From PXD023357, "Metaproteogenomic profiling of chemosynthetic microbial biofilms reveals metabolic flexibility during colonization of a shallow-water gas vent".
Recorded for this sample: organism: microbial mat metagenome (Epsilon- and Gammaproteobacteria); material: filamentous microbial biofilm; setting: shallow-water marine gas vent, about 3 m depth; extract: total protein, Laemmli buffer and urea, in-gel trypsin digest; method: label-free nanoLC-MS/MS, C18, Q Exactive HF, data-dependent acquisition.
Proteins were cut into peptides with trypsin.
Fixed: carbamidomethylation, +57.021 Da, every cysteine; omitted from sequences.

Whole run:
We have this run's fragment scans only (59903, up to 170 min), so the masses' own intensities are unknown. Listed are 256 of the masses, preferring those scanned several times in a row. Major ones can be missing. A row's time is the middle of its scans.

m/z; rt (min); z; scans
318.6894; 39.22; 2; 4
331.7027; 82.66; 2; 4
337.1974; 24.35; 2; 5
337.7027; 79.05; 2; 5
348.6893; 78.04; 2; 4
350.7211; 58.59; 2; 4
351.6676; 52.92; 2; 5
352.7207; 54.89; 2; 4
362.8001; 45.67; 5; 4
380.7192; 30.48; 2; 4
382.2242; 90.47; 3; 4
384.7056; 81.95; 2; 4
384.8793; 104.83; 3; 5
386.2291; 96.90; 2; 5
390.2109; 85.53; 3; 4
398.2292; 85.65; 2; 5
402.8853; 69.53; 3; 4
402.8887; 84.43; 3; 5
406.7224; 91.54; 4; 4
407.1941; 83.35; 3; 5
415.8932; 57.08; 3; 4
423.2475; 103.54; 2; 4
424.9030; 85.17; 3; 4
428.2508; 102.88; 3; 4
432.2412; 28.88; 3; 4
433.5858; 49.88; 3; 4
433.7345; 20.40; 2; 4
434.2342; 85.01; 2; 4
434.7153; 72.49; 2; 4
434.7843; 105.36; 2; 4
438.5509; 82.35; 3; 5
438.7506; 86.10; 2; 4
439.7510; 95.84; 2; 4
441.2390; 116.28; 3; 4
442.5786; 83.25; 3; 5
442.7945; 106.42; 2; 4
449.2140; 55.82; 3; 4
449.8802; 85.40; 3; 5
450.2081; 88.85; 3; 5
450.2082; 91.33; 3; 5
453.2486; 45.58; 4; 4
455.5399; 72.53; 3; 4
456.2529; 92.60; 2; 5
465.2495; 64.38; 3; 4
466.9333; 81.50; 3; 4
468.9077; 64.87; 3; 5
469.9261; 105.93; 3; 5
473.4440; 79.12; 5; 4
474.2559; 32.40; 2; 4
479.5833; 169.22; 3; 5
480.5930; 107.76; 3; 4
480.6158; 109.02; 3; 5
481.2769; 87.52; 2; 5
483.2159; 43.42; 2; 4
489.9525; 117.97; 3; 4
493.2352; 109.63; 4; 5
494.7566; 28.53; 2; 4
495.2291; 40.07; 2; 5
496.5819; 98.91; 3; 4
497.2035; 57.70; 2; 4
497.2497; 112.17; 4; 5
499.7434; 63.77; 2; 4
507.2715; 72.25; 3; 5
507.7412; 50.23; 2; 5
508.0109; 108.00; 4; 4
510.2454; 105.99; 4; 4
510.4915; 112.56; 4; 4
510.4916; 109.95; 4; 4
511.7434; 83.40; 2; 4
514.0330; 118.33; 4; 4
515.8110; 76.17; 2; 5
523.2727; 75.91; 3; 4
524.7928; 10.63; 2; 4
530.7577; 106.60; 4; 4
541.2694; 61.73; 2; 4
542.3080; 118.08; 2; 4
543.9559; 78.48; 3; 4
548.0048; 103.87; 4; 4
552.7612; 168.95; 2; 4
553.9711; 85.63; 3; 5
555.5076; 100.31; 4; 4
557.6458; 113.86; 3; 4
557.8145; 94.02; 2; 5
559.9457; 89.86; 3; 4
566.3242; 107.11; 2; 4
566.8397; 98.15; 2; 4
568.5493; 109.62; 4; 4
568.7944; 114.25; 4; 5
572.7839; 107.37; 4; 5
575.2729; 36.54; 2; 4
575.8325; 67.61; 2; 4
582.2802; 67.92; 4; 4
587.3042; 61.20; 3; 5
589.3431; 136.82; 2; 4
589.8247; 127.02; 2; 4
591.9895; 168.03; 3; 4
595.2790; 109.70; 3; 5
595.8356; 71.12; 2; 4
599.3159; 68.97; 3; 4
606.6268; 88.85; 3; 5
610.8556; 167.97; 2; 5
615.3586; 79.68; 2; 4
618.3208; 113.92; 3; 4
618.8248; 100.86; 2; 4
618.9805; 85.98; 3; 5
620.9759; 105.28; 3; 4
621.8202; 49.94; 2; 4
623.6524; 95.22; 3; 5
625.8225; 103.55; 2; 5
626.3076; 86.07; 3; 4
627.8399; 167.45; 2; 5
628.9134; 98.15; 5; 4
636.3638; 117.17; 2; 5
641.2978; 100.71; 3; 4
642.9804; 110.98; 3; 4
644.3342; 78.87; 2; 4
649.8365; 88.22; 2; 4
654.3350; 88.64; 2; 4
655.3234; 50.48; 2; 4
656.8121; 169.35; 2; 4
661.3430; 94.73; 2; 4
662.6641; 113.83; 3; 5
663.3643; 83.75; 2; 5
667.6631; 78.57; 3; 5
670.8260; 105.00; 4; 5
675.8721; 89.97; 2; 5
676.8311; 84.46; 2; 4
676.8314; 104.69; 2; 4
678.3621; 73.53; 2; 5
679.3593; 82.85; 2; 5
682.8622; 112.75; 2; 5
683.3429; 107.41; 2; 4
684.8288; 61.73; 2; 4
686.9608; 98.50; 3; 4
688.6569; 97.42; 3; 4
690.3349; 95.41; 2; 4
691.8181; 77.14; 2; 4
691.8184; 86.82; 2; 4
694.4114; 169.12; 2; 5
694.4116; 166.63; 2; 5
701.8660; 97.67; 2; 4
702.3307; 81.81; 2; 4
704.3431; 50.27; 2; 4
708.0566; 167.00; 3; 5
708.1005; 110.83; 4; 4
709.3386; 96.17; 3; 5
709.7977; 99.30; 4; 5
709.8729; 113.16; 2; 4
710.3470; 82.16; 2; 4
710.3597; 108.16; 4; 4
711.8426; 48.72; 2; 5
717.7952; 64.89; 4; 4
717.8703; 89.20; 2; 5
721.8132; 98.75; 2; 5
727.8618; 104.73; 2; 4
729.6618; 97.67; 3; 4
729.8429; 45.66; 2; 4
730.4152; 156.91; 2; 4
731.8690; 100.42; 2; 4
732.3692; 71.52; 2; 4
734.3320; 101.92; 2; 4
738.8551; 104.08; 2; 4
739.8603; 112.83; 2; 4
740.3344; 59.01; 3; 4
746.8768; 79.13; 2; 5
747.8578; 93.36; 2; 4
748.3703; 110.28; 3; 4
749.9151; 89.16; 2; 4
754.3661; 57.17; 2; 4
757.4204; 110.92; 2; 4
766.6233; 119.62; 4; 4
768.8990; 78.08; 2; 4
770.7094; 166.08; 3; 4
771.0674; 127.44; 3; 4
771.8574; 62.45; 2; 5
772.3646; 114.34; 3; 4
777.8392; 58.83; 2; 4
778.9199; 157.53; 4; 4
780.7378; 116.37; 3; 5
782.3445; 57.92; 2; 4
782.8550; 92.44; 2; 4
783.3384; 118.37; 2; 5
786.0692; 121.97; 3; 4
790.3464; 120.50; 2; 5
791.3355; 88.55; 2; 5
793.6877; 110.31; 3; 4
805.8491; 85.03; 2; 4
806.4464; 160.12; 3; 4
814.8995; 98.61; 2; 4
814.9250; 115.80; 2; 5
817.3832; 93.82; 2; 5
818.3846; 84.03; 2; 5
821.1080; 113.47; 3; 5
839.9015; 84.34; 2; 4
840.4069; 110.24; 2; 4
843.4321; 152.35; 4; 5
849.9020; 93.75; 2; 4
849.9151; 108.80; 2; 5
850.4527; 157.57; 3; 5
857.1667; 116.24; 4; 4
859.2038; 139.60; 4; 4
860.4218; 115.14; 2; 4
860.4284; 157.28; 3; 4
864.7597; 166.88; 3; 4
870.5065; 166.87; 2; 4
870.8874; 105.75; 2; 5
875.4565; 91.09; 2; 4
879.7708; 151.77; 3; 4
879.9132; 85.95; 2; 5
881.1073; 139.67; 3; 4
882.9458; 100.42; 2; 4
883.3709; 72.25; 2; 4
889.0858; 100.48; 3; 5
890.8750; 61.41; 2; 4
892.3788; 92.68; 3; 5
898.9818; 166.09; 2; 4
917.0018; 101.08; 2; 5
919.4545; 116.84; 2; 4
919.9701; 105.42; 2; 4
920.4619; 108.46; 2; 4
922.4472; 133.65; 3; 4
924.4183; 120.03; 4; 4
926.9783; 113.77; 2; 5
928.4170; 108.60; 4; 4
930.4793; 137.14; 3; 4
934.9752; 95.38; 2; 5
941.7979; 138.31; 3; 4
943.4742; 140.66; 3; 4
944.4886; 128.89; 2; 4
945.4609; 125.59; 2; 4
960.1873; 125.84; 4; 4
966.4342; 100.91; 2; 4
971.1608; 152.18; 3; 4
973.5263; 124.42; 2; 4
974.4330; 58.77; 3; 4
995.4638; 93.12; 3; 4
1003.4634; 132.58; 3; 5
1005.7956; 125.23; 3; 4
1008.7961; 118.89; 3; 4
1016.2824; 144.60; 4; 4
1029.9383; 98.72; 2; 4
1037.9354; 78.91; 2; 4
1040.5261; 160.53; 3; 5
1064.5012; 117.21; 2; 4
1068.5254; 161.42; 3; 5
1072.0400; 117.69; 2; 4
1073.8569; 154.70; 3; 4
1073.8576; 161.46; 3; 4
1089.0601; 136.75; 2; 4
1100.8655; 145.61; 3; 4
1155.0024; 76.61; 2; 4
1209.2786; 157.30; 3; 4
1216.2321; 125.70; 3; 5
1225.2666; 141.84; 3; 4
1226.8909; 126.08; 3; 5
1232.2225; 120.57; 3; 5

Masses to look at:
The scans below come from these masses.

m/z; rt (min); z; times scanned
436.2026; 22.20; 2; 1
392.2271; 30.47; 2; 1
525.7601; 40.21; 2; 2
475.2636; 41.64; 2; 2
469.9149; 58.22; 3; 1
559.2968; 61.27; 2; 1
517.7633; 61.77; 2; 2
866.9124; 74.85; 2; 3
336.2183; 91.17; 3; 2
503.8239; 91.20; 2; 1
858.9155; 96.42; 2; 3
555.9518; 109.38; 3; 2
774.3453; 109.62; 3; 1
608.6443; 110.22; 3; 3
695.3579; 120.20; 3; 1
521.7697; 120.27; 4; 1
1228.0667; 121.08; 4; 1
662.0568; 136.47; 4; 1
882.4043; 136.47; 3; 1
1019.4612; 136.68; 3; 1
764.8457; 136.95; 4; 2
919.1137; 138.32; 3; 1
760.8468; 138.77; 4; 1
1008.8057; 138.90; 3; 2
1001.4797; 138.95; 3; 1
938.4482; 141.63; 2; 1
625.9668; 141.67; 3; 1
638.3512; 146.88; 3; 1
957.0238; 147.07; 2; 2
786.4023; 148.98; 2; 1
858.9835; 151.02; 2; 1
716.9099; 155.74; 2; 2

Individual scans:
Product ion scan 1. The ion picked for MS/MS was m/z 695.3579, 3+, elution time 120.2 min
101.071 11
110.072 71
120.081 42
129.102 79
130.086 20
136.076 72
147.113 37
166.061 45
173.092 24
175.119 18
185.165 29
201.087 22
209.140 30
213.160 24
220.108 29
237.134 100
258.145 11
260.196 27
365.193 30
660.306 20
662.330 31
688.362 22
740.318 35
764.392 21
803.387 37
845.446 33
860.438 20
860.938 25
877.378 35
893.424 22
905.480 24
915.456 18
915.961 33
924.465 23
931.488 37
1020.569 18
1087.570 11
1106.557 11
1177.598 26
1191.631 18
Annotation: 237.134 b2; 129.102 y1-H2O; 110.072 immonium H; 120.081 immonium F; 931.488 y8; 803.387 y7; 147.113 y1; 915.961 y15-NH3^2+; 662.330 y16^3+; 209.140 a2; 365.193 b3; 860.938 y14^2+ M+1; 924.465 y15^2+; 688.362 y6; 893.424 b7; 860.438 y14^2+; 130.086 y1-NH3; 915.456 y15-H2O^2+; 1191.631 y10; 258.145 y2-NH3; 101.071 immonium Q
Peptide candidates:
#1 VHQWNLDFIKDNELGQK [90%]

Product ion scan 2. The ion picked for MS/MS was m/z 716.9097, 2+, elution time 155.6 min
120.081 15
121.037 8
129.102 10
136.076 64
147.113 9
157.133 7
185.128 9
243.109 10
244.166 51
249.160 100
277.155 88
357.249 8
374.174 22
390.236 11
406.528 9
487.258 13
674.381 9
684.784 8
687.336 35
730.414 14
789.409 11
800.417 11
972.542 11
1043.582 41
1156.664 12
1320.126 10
Annotation: 249.160 a2; 277.155 b2; 136.076 immonium Y; 244.166 y2; 1043.582 y9; 374.174 int EIM; 730.414 y6; 487.258 int IMEI; 1156.664 y10; 390.236 b3; 972.542 y8; 129.102 y1-H2O; 147.113 y1; 185.128 int LA; 357.249 y3; 157.133 int LA-CO
Peptide candidates:
#1 IYLAEIMEIIPK [99%]

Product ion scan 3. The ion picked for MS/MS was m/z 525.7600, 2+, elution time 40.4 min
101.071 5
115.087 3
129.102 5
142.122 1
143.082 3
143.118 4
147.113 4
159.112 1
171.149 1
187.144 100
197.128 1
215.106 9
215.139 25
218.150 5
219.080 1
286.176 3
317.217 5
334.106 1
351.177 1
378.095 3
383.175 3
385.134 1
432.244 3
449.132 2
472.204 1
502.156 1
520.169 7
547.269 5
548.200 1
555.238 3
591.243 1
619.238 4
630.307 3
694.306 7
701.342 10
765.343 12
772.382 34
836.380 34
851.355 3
Annotation: 187.144 a2; 836.380 y8; 772.382 y8-CH4SO; 215.139 b2; 765.343 y7; 701.342 y7-CH4SO; 694.306 y6; 218.150 y2; 317.217 y3; 547.269 y5; 129.102 y1-H2O; 147.113 y1; 630.307 y6-CH4SO; 286.176 b3; 432.244 y4; 143.082 int AA; 383.175 y7^2+; 378.095 int M[+15.9949]DD; 115.087 int AA-CO; 449.132 int AM[+15.9949]DD; 351.177 y7-CH4SO^2+; 219.080 int AM[+15.9949]; 197.128 b2-H2O; 334.106 int AM[+15.9949]D
Peptide candidates:
#1 TLAAM[+15.9949]DDVAK [99%]

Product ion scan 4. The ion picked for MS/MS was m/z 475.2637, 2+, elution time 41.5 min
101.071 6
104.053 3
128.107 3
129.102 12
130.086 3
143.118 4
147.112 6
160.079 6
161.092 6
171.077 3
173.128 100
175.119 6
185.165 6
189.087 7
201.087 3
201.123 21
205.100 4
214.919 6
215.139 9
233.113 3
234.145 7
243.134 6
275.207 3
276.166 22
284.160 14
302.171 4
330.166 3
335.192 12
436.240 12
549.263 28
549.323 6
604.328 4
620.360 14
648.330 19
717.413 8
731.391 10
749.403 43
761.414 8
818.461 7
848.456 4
Annotation: 173.128 a2; 749.403 y7; 201.123 b2; 620.360 y6; 129.102 y1-H2O; 436.240 y4; 335.192 y3; 731.391 y7-H2O; 215.139 int LT; 189.087 int TS; 234.145 y2; 549.323 y5; 147.112 y1; 161.092 int TS-CO; 302.171 a3; 171.077 int TS-H2O; 330.166 b3; 201.087 int EA; 130.086 y1-NH3
Peptide candidates:
#1 TVEALTTSK [99%]

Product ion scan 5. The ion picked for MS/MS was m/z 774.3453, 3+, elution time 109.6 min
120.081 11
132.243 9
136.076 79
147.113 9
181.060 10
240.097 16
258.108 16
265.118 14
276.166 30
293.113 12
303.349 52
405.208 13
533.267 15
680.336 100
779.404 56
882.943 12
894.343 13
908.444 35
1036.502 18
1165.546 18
Annotation: 680.336 y5; 136.076 immonium Y; 779.404 y6; 908.444 y7; 276.166 y2; 1036.502 y8; 1165.546 y9; 258.108 int EQ; 240.097 int EQ-H2O; 533.267 y4; 265.118 int YE-CO; 405.208 y3; 293.113 int YE; 120.081 immonium F
Peptide candidates:
#1 QSEAYEDGIYEQEVFQETR [90%]

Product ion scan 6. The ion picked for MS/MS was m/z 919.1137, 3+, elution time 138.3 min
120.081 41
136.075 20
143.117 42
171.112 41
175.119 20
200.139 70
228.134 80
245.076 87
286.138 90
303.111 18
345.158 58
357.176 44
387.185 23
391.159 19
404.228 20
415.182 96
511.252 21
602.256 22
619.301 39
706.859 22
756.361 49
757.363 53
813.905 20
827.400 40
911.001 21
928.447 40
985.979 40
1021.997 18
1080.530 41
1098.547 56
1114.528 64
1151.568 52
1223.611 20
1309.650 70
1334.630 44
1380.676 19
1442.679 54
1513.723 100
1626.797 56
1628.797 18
Annotation: 1513.723 y14; 415.182 b4; 286.138 b3; 245.076 int N[+0.9840]E; 1114.528 y21^2+; 345.158 int CAL; 1626.797 y15; 1098.547 y10; 1442.679 y13; 757.363 y14^2+; 756.361 y6; 143.117 a2; 171.112 b2; 1080.530 y10-H2O; 827.400 y7; 985.979 y18^2+; 928.447 y8; 619.301 y5; 387.185 a4; 813.905 y15^2+; 175.119 y1; 303.111 int ACA
Peptide candidates:
#1 GLN[+0.9840]EIGEACALIANTEGLTAHEESVR [90%]

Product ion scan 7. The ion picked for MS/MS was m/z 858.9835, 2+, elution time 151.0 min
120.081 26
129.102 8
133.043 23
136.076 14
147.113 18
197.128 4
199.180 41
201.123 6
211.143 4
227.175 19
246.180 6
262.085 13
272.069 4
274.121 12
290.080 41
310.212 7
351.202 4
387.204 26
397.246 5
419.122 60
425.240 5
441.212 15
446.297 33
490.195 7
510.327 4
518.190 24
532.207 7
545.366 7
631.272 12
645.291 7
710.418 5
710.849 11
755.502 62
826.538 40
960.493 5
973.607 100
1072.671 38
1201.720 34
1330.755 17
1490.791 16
Annotation: 973.607 y9; 755.502 y7; 419.122 int CEE; 199.180 a2; 290.080 int CE; 826.538 y8; 1072.671 y10; 1201.720 y11; 446.297 y4; 387.204 b3; 120.081 immonium F; 518.190 int CEEV; 133.043 immonium C(cam); 227.175 b2; 147.113 y1; 1330.755 y12; 1490.791 y13; 262.085 int CE-CO; 274.121 int IC; 129.102 y1-H2O; 532.207 int ICEE; 310.212 int PIV; 545.366 y5; 645.291 b5; 246.180 y2; 201.123 int SL; 397.246 int PIVS; 272.069 int CE-H2O; 211.143 int PI; 510.327 int PIVSL
Peptide candidates:
#1 IICEEVFAPIVSLVK [99%]

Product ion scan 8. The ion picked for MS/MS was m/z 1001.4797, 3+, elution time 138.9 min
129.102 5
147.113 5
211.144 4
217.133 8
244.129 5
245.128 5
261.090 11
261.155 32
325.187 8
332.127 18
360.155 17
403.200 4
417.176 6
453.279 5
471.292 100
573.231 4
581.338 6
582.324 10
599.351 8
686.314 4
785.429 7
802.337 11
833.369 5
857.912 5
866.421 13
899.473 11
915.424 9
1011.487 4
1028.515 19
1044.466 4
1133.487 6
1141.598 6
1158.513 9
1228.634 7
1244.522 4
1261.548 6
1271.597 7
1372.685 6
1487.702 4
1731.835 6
Annotation: 471.292 y4; 261.155 y2; 1028.515 y8; 332.127 b3; 360.155 int PFD; 866.421 y15^2+; 899.473 y7; 261.090 b2; 802.337 b8; 582.324 y5-NH3; 915.424 b9; 1158.513 b12; 217.133 int PF-CO; 325.187 int PIN; 599.351 y5; 1228.634 y10; 1271.597 b13; 785.429 y6; 417.176 int PFDG; 1372.685 y12; 1731.835 y15; 1141.598 y9; 453.279 y4-H2O; 129.102 y1-H2O; 244.129 y2-NH3; 245.128 int PF; 857.912 y15-NH3^2+; 147.113 y1; 1487.702 y13; 1044.466 b10; 211.144 int LP; 1011.487 y8-NH3
Peptide candidates:
#1 MEAVDAGQIEGGLPFDGSSIENWQPINK [99%]

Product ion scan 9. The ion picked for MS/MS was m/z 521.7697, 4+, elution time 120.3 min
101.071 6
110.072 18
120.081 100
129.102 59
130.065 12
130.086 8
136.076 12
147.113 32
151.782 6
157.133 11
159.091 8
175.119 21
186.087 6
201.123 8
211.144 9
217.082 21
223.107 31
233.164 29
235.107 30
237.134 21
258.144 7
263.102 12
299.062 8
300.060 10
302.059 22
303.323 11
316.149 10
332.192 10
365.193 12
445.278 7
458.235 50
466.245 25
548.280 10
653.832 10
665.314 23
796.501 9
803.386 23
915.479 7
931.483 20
The same neutral mass as scan 1, in a different charge state and at about the same time. Recurring here: scan 1's b2, b3, y1, y7 and y8.
Annotation: 120.081 immonium F; 129.102 y1-H2O; 147.113 y1; 235.107 int DF-CO; 466.245 y8^2+; 803.386 y7; 665.314 b5; 237.134 b2; 931.483 y8; 110.072 immonium H; 263.102 int DF; 365.193 b3; 332.192 y3; 653.832 y11^2+; 130.086 y1-NH3; 159.091 immonium W; 445.278 y4; 258.144 y2-NH3; 186.087 int GQ; 101.071 immonium Q
Peptide candidates:
#1 VHQWNLDFIKDNELGQK [99%]

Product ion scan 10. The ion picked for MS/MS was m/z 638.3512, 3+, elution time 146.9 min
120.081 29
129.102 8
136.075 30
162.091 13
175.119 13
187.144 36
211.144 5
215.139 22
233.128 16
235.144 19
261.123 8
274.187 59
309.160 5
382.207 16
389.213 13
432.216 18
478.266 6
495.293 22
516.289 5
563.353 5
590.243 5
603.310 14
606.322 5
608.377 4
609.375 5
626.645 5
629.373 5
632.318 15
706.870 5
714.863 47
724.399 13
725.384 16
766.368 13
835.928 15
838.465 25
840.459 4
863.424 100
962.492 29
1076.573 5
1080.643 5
Annotation: 863.424 y7; 274.187 y2; 187.144 a2; 136.075 immonium Y; 962.492 y8; 838.465 b8; 495.293 int PGLNI; 215.139 b2; 432.216 y7^2+; 382.207 int PGLN; 233.128 int PY-CO; 725.384 b7; 603.310 y5; 766.368 y6; 389.213 y3; 175.119 y1; 261.123 int PY; 590.243 int PYVDD; 608.377 int PGLNII
Peptide candidates:
#1 TLEPGLNIIVPYVDDVR [99%]

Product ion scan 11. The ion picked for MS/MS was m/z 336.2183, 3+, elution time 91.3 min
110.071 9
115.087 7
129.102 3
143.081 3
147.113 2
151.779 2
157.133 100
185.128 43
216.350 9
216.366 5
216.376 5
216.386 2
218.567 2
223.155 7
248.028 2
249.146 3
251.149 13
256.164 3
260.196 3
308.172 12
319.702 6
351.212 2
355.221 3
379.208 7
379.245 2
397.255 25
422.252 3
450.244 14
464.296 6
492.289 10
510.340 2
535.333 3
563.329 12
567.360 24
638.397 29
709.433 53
Annotation: 157.133 a2; 709.433 y7; 185.128 b2; 638.397 y6; 397.255 y3; 567.360 y5; 251.149 int IH; 308.172 int GIH; 110.071 immonium H; 379.208 int AGIH; 115.087 int AA-CO; 223.155 int IH-CO; 319.702 y6^2+; 355.221 y7^2+; 256.164 int AIA; 143.081 int AA; 260.196 y2; 129.102 y1-H2O; 147.113 y1; 510.340 y4; 379.245 y3-H2O
Peptide candidates:
#1 LAIAAGIHLK [99%]

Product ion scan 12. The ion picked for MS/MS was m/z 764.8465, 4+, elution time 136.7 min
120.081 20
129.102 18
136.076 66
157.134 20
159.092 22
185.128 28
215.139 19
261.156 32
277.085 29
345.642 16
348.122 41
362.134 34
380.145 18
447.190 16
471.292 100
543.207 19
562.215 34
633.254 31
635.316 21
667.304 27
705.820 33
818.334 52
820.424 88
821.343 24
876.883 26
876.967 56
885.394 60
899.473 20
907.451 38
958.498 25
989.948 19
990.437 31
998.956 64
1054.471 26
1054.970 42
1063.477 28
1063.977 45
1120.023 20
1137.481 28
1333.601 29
Annotation: 471.292 y4; 998.956 y18^2+; 885.394 y15^2+; 818.334 b8; 1063.977 y19^2+ M+1; 1054.970 y19-NH3^2+; 348.122 b3; 562.215 b5; 261.156 y2; 990.437 y18-NH3^2+; 633.254 b6; 277.085 b2; 1063.477 y19^2+; 876.883 y15-NH3^2+; 1054.471 y19-H2O^2+; 159.092 immonium W; 1120.023 y20^2+; 899.473 y7; 120.081 immonium F; 989.948 y18-H2O^2+; 129.102 y1-H2O; 447.190 b4
Peptide candidates:
#1 M[+15.9949]EAVDAGQIEGGLPFDGSSIENWQPINK, carrying a calcium ion in place of two protons (+37.947 Da) at an undetermined site [40%]
#2 another sequence or form [60%]

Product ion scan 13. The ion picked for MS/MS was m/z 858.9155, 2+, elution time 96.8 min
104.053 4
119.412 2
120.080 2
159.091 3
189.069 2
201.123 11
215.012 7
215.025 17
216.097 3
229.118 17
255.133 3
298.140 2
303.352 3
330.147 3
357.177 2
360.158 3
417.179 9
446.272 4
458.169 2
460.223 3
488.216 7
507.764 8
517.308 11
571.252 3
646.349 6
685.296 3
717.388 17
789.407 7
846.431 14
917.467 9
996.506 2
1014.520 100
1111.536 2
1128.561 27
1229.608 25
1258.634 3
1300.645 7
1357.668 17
Annotation: 1014.520 y10; 1128.561 y11; 1229.608 y12; 1357.668 y14; 717.388 y7; 229.118 b2; 846.431 y8; 517.308 y5; 201.123 a2; 917.467 y9; 417.179 b4; 507.764 y10^2+; 488.216 b5; 1300.645 y13; 646.349 y6; 446.272 y4; 104.053 immonium M; 216.097 int TN; 360.158 b3; 685.296 b7-H2O; 460.223 a5; 571.252 b6-H2O; 298.140 int PAE; 1111.536 y11-NH3; 996.506 y10-H2O; 189.069 int MG
Peptide candidates:
#1 DLMGATNPAEAEAGTIR [99%]

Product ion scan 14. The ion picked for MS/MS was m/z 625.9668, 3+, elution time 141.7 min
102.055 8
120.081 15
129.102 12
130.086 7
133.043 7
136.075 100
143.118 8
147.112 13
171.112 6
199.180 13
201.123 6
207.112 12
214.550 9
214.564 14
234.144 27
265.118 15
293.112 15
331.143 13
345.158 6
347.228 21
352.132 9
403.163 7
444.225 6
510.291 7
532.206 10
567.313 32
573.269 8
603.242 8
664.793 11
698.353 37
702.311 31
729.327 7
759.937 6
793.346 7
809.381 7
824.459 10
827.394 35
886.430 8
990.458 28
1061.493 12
Annotation: 136.075 immonium Y; 698.353 y6; 827.394 y7; 567.313 y5; 702.311 b6; 990.458 y8; 234.144 y2; 347.228 y3; 265.118 int YE-CO; 293.112 int YE; 331.143 b3; 147.112 y1; 129.102 y1-H2O; 1061.493 y9; 532.206 int CIEE; 352.132 int MGY; 102.055 immonium E; 143.118 a2; 886.430 b8; 573.269 b5; 809.381 y7-H2O; 403.163 int CIE; 130.086 y1-NH3; 133.043 immonium C(cam); 510.291 y4; 345.158 int ACI; 201.123 int IS; 171.112 b2; 444.225 b4
Peptide candidates:
#1 VACIEEIAYEMGYISK [50%]
#2 VACLEEIAYEMGYISK [50%]

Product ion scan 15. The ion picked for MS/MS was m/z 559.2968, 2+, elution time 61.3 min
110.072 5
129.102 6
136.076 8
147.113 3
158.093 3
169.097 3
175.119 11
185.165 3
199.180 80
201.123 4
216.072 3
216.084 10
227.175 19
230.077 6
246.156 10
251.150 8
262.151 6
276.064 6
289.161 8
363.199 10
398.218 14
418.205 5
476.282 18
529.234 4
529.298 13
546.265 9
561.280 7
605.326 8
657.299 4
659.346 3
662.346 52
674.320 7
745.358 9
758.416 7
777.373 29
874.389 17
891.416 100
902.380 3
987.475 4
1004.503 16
Annotation: 891.416 y8; 199.180 a2; 662.346 y6; 777.373 y7; 227.175 b2; 476.282 y4; 874.389 y8-NH3; 1004.503 y9; 175.119 y1; 363.199 y3; 605.326 y5; 262.151 y2; 230.077 int ND; 987.475 y9-NH3; 158.093 y1-NH3
Peptide candidates:
#1 LLNDGELTSR [99%]

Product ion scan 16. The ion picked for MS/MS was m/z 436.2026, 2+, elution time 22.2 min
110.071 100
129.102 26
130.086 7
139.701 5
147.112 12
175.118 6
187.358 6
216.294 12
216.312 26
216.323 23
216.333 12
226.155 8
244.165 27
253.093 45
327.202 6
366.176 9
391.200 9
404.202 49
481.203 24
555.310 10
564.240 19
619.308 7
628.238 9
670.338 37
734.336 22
Annotation: 110.071 immonium H; 404.202 parent-CH4SO^2+; 253.093 b2; 670.338 y6-CH4SO; 244.165 y2; 129.102 y1-H2O; 481.203 b4; 734.336 y6; 564.240 b5-CH4SO; 147.112 y1; 555.310 y5-CH4SO; 366.176 b3; 628.238 b5; 391.200 y3; 226.155 y2-H2O; 130.086 y1-NH3; 619.308 y5; 327.202 y3-CH4SO
Peptide candidates:
#1 HDIDM[+15.9949]PK [99%]

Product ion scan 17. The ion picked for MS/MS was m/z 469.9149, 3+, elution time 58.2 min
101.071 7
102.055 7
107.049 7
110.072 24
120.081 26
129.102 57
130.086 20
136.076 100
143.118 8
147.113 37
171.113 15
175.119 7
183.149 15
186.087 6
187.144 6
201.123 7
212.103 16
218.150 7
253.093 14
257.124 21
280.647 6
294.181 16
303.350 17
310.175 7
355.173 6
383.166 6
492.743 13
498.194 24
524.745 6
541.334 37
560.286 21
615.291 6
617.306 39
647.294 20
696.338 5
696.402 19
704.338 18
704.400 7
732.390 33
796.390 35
Annotation: 136.076 immonium Y; 129.102 y1-H2O; 617.306 y6; 147.113 y1; 541.334 b5; 560.286 y5; 130.086 y1-NH3; 704.338 y7; 201.123 y2-NH3; 704.400 b6; 218.150 y2; 280.647 y5^2+
Peptide candidates:
#1 KVVVDYSGPNMAK [99%]

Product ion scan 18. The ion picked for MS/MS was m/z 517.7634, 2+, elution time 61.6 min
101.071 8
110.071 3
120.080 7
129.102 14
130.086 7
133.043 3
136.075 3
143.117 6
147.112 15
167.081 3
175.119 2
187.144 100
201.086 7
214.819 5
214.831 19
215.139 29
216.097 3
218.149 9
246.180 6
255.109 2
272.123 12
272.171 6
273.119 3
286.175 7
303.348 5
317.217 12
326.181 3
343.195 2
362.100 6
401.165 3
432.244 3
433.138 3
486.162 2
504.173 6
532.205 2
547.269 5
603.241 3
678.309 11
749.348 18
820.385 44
Against scan 3, this peptide measures about 15.99 Da lighter. Recurring here: scan 3's b2, b3, y1, y2, y3, y4 and y5. Moved by the same mass: scan 3's y6 to 678.309, y7 to 749.348, y8 to 820.385.
Annotation: 187.144 a2; 820.385 y8; 215.139 b2; 749.348 y7; 147.112 y1; 129.102 y1-H2O; 317.217 y3; 678.309 y6; 218.149 y2; 130.086 y1-NH3; 286.175 b3; 362.100 int MDD; 547.269 y5; 433.138 int AMDD; 432.244 y4; 401.165 int DDVA
Peptide candidates:
#1 TLAAMDDVAK [99%]

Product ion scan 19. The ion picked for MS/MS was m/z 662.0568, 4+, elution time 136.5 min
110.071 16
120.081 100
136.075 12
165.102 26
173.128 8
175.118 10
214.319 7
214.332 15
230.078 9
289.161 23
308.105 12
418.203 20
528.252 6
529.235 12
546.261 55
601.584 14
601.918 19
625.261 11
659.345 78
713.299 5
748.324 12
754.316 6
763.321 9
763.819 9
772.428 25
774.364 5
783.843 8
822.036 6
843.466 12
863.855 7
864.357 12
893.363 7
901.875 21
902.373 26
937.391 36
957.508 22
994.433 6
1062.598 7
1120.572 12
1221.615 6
Annotation: 120.081 immonium F; 659.345 y5; 546.261 y4; 937.391 b15^2+; 902.373 b14^2+ M+1; 772.428 y6; 289.161 y2; 957.508 y8; 901.875 b14^2+; 418.203 y3; 601.918 b14^3+ M+1; 110.071 immonium H; 601.584 b14^3+; 136.075 immonium Y; 1120.572 y9; 529.235 y4-NH3; 308.105 b2; 843.466 y7; 625.261 b15^3+; 175.118 y1; 763.819 b12^2+ M+1; 763.321 b12^2+; 230.078 int S[+27.9949]N; 893.363 b14-NH3^2+; 754.316 b12-H2O^2+; 1221.615 y10; 528.252 y4-H2O
Peptide candidates:
#1 FCS[+27.9949]NLEHELEHTYNALLQENR [70%]
#2 FCSNLEHELEHT[+27.9949]YNALLQENR [10%]
#3 another sequence or form [20%]

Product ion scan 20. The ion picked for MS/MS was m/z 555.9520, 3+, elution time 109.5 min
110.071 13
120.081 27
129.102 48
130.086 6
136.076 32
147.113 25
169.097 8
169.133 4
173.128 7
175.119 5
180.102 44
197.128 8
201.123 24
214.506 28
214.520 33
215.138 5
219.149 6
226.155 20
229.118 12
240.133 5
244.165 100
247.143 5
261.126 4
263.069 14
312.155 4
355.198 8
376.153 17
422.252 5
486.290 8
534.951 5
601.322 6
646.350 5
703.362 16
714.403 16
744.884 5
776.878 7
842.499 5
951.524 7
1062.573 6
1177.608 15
Annotation: 244.165 y2; 129.102 y1-H2O; 136.076 immonium Y; 147.113 y1; 201.123 int DI-CO; 226.155 y2-H2O; 376.153 b3; 714.403 y6; 703.362 y12^2+; 1177.608 y10; 263.069 int M[+15.9949]D; 229.118 int DI; 355.198 y3-H2O; 197.128 b2-CH4SO; 486.290 y4; 776.878 y13^2+; 601.322 y5; 130.086 y1-NH3; 1062.573 y9; 744.884 y13-CH4SO^2+; 842.499 y7; 261.126 b2; 312.155 b3-CH4SO
Peptide candidates:
#1 IM[+15.9949]DIDGYKLDLEPK [99%]

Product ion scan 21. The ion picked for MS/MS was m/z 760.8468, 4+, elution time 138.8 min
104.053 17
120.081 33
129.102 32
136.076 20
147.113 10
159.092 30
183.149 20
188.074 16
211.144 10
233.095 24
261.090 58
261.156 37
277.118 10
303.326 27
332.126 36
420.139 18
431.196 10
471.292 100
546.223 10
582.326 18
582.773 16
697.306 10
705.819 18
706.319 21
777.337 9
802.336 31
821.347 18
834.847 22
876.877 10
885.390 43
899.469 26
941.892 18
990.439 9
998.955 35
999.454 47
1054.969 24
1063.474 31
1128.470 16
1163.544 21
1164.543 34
Annotation: 471.292 y4; 261.090 b2; 999.454 y18^2+ M+1; 885.390 y15^2+; 261.156 y2; 332.126 b3; 998.955 y18^2+; 120.081 immonium F; 129.102 y1-H2O; 1063.474 y19^2+; 802.336 b8; 159.092 immonium W; 899.469 y7; 1054.969 y19-NH3^2+; 233.095 a2; 183.149 int LP-CO; 582.326 y5-NH3; 104.053 immonium M; 147.113 y1; 431.196 b4; 211.144 int LP; 876.877 y15-NH3^2+; 546.223 b5; 990.439 y18-NH3^2+
Peptide candidates:
#1 MEAVDAGQIEGGLPFDGSSIENWQPINK with a calcium ion in place of two protons (+37.947 Da) (unlocalised) [40%]
#2 another sequence or form [60%]

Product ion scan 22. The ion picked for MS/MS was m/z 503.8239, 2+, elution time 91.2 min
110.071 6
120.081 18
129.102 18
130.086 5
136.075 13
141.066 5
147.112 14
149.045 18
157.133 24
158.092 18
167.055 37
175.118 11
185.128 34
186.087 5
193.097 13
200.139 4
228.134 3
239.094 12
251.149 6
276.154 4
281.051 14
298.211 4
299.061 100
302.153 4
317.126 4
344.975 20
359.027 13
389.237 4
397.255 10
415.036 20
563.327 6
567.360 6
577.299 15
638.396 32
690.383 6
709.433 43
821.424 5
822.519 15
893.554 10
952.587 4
Same neutral mass as scan 11, in a different charge state and at about the same time. The peaks in common include that scan's b2, y1, y3, y5, y6 and y7.
Annotation: 709.433 y7; 185.128 b2; 638.396 y6; 157.133 a2; 129.102 y1-H2O; 822.519 y8; 147.112 y1; 893.554 y9; 397.255 y3; 110.071 immonium H; 567.360 y5; 130.086 y1-NH3; 298.211 b3
Peptide candidates:
#1 LAIAAGIHLK [99%]

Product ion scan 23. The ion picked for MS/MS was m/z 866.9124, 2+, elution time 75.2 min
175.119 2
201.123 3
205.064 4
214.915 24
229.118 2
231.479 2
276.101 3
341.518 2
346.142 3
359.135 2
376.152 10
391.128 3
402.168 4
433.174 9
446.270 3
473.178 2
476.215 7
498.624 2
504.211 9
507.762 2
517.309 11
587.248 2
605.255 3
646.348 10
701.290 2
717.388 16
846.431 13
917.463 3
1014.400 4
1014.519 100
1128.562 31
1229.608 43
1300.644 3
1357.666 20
Compared with scan 13, this peptide measures about 15.99 Da heavier. Recurring here: scan 13's y8, y9, y10, y10^2+, y11, y12, y13 and y14. Shifted by that mass: that scan's b3 to 376.152, b4 to 433.174, b5 to 504.211.
Annotation: 1014.519 y10; 1229.608 y12; 1128.562 y11; 1357.666 y14; 717.388 y7; 846.431 y8; 517.309 y5; 376.152 b3; 646.348 y6; 504.211 b5; 433.174 b4; 476.215 a5; 205.064 int M[+15.9949]G; 446.270 y4; 1300.644 y13; 201.123 a2; 917.463 y9; 605.255 b6; 276.101 int M[+15.9949]GA; 587.248 b6-H2O; 701.290 b7-H2O; 507.762 y10^2+; 175.119 y1; 229.118 b2
Peptide candidates:
#1 DLM[+15.9949]GATNPAEAEAGTIR [99%]

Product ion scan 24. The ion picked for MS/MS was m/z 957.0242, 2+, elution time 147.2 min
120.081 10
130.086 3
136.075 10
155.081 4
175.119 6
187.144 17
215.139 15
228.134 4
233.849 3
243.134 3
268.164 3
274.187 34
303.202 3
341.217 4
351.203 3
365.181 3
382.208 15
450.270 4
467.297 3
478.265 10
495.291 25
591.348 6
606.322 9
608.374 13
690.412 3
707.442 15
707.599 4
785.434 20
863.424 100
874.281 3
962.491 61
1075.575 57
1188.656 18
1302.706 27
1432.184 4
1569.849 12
The same neutral mass as scan 10, at another charge and at about the same time. Shared peaks include scan 10's b2, y1, y2, y7 and y8.
Annotation: 863.424 y7; 962.491 y8; 1075.575 y9; 274.187 y2; 1302.706 y11; 495.291 int PGLNI; 785.434 y14^2+; 1188.656 y10; 187.144 a2; 382.208 int PGLN; 215.139 b2; 608.374 int PGLNII; 1569.849 y14; 136.075 immonium Y; 175.119 y1; 228.134 int LN; 155.081 int PG; 341.217 int LNI; 243.134 int LE; 268.164 int PGL
Peptide candidates:
#1 TLEPGLNIIVPYVDDVR [99%]

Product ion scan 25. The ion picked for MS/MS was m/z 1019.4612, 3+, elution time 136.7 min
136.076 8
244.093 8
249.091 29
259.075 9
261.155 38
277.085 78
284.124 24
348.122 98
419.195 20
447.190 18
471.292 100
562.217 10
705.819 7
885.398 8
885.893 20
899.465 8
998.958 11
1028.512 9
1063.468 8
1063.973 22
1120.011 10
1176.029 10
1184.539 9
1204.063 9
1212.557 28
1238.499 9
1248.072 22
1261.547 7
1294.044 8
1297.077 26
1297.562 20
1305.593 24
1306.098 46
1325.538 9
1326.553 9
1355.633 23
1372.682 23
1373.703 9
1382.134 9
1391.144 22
Compared with scan 8, the neutral mass is about 53.94 Da heavier. Recurring here: scan 8's y2, y4, y7, y8 and y12.
Annotation: 471.292 y4; 348.122 b3; 277.085 b2; 1306.098 y24^2+ M+1; 261.155 y2; 249.091 a2; 1212.557 y22^2+; 1297.077 y24-NH3^2+; 1305.593 y24^2+; 284.124 b3-CH4SO; 1372.682 y12; 1248.072 y23^2+; 419.195 a4; 447.190 b4; 998.958 y18^2+; 1120.011 y20^2+; 562.217 b5; 1028.512 y8; 1204.063 y22-NH3^2+; 1382.134 y26-NH3^2+; 259.075 b2-H2O; 1063.468 y19^2+; 885.398 y15^2+; 244.093 int EN; 899.465 y7
Peptide candidates:
#1 M[+15.9949]EAVDAGQIEGGLPFDGSSIENWQPINK plus a potassium ion in place of a proton (+37.956 Da), site not determined [90%]

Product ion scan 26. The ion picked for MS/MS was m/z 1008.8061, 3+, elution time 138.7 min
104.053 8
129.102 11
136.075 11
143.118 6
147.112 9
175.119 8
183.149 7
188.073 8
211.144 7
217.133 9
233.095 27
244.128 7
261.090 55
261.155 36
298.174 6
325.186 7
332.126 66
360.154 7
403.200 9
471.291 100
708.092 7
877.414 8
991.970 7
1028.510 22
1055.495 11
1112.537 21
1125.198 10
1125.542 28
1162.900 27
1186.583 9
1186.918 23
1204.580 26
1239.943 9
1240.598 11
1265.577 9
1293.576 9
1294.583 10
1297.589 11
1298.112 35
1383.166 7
Annotation: 471.291 y4; 332.126 b3; 261.090 b2; 261.155 y2; 233.095 a2; 1204.580 y22^2+; 1028.510 y8; 129.102 y1-H2O; 1055.495 y19^2+; 147.112 y1; 877.414 y15^2+; 104.053 immonium M; 211.144 int LP; 325.186 int PIN; 244.128 y2-NH3; 183.149 int LP-CO
Peptide candidates:
#1 MEAVDAGQIEGGLPFDGSSIENWQPINK with a sodium ion in place of a proton (+21.982 Da); the site is not settled [40%]
#2 another sequence or form [60%]

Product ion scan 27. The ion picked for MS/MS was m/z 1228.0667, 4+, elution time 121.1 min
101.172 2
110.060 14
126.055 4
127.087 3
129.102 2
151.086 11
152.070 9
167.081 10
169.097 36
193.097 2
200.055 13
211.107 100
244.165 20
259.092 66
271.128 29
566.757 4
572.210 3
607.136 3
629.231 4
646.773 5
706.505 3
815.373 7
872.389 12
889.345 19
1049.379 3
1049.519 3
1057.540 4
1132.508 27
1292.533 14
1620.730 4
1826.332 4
Annotation: none
Peptide candidates: unidentified

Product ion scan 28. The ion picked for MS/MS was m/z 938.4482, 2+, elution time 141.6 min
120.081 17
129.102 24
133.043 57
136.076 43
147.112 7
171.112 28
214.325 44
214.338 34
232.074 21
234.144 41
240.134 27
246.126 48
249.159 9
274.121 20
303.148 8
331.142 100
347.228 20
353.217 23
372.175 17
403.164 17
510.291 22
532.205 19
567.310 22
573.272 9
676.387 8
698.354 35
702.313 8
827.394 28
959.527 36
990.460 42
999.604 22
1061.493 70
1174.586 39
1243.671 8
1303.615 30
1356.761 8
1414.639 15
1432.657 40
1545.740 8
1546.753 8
Annotation: 331.142 b3; 1061.493 y9; 133.043 immonium C(cam); 246.126 int CI-CO; 136.076 immonium Y; 990.460 y8; 234.144 y2; 1432.657 y12; 1174.586 y10; 698.354 y6; 1303.615 y11; 171.112 b2; 827.394 y7; 129.102 y1-H2O; 510.291 y4; 567.310 y5; 232.074 int AC; 274.121 int CI; 347.228 y3; 532.205 int CIEE; 403.164 int CIE; 372.175 int IEE; 1414.639 y12-H2O; 573.272 b5; 303.148 a3; 1546.753 y13 M+1; 702.313 b6; 1545.740 y13; 147.112 y1
Peptide candidates:
#1 VACIEEIAYEMGYISK [50%]
#2 VACLEEIAYEMGYISK [50%]

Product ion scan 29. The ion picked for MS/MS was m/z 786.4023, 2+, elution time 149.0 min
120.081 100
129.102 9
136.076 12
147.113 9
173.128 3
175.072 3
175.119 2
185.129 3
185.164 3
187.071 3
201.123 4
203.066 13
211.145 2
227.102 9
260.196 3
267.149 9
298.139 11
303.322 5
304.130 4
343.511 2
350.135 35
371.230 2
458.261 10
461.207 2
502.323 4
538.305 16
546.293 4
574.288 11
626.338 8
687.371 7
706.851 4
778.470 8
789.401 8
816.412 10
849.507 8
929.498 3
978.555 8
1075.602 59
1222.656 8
Annotation: 120.081 immonium F; 1075.602 y9; 350.135 b3; 538.305 y9^2+; 203.066 b2; 136.076 immonium Y; 298.139 int PEA; 574.288 int PEAYL; 147.113 y1; 227.102 int PE; 129.102 y1-H2O; 778.470 y6; 978.555 y8; 849.507 y7; 687.371 int PEAYLL; 502.323 y4; 260.196 y2; 175.072 a2; 371.230 y3-H2O
Peptide candidates:
#1 SDFFPEAYLLELK [99%]

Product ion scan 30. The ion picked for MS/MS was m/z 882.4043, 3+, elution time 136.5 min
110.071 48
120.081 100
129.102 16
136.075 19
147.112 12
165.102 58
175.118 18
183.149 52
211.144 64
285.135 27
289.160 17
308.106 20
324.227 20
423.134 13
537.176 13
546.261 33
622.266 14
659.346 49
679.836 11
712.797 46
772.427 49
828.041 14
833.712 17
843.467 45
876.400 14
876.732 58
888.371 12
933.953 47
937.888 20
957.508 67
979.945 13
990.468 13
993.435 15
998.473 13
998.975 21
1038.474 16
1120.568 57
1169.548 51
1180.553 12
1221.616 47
Annotation: 120.081 immonium F; 957.508 y8; 876.732 parent-NH3^3+; 1120.568 y9; 1169.548 y19^2+; 772.427 y6; 659.346 y5; 110.071 immonium H; 1221.616 y10; 933.953 y15^2+; 712.797 b11^2+; 843.467 y7; 546.261 y4; 998.975 y16^2+ M+1; 308.106 b2; 136.075 immonium Y; 175.118 y1; 289.160 y2; 876.400 parent-H2O^3+; 537.176 b4; 423.134 b3; 998.473 y16^2+; 679.836 y11^2+
Peptide candidates:
#1 FCS[+27.9949]NLEHELEHTYNALLQENR [90%]

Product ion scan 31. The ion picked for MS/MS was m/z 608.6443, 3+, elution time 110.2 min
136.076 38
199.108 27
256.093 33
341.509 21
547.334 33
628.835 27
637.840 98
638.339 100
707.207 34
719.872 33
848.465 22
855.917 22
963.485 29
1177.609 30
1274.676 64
Annotation: 638.339 y11^2+ M+1; 637.840 y11^2+; 1274.676 y11; 136.076 immonium Y; 547.334 y4; 1177.609 y10; 963.485 y8; 628.835 y11-H2O^2+; 199.108 int PT; 855.917 y15^2+; 848.465 y7
Peptide candidates:
#1 LN[+0.9840]GTYPTIDSVDKFPR [90%]

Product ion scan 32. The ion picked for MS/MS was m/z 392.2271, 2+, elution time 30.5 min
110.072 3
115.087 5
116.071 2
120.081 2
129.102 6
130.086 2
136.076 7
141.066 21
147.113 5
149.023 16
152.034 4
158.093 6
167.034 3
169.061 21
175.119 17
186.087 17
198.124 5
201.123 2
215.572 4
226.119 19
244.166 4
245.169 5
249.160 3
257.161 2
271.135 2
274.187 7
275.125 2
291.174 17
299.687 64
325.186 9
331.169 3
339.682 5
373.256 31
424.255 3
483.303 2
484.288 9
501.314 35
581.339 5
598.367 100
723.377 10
Annotation: 598.367 y5; 299.687 y5^2+; 501.314 y4; 373.256 y3; 169.061 b2-NH3; 226.119 int PQ; 186.087 b2; 175.119 y1; 291.174 y5-NH3^2+; 484.288 y4-NH3; 325.186 int PQV; 274.187 y2; 158.093 a2; 198.124 int PQ-CO; 581.339 y5-NH3; 424.255 int PQVV; 483.303 y4-H2O; 257.161 y2-NH3
Peptide candidates:
#1 ANPQVVR [99%]

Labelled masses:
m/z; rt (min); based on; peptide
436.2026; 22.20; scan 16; HDIDM[+15.9949]PK
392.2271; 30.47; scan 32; ANPQVVR
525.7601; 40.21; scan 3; TLAAM[+15.9949]DDVAK
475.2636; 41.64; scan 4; TVEALTTSK
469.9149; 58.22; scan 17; KVVVDYSGPNMAK
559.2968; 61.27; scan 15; LLNDGELTSR
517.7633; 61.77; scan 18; TLAAMDDVAK
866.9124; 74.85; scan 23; DLM[+15.9949]GATNPAEAEAGTIR
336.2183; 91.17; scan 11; LAIAAGIHLK
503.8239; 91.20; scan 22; LAIAAGIHLK
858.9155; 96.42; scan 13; DLMGATNPAEAEAGTIR
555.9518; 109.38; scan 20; IM[+15.9949]DIDGYKLDLEPK
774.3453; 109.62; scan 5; QSEAYEDGIYEQEVFQETR
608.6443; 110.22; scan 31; LN[+0.9840]GTYPTIDSVDKFPR
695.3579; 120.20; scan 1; VHQWNLDFIKDNELGQK
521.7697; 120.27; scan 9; VHQWNLDFIKDNELGQK
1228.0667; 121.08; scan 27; no label
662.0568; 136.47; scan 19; FCS[+27.9949]NLEHELEHTYNALLQENR (uncertain)
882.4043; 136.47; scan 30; FCS[+27.9949]NLEHELEHTYNALLQENR
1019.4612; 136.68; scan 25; M[+15.9949]EAVDAGQIEGGLPFDGSSIENWQPINK plus a potassium ion in place of a proton (+37.956 Da), site not determined
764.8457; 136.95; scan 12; M[+15.9949]EAVDAGQIEGGLPFDGSSIENWQPINK with a calcium ion in place of two protons (+37.947 Da) (unlocalised) (only a guess)
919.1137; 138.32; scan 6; GLN[+0.9840]EIGEACALIANTEGLTAHEESVR
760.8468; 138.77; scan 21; MEAVDAGQIEGGLPFDGSSIENWQPINK and a calcium ion in place of two protons (+37.947 Da), position not fixed by the fragments (only a guess)
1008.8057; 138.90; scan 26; MEAVDAGQIEGGLPFDGSSIENWQPINK plus a sodium ion in place of a proton (+21.982 Da), site not determined (only a guess)
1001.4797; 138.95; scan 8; MEAVDAGQIEGGLPFDGSSIENWQPINK
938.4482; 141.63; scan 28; VACIEEIAYEMGYISK (I or L uncertain)
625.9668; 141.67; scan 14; VACIEEIAYEMGYISK (I or L uncertain)
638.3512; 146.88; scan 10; TLEPGLNIIVPYVDDVR
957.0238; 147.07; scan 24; TLEPGLNIIVPYVDDVR
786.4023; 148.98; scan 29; SDFFPEAYLLELK
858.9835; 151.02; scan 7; IICEEVFAPIVSLVK
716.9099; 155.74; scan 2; IYLAEIMEIIPK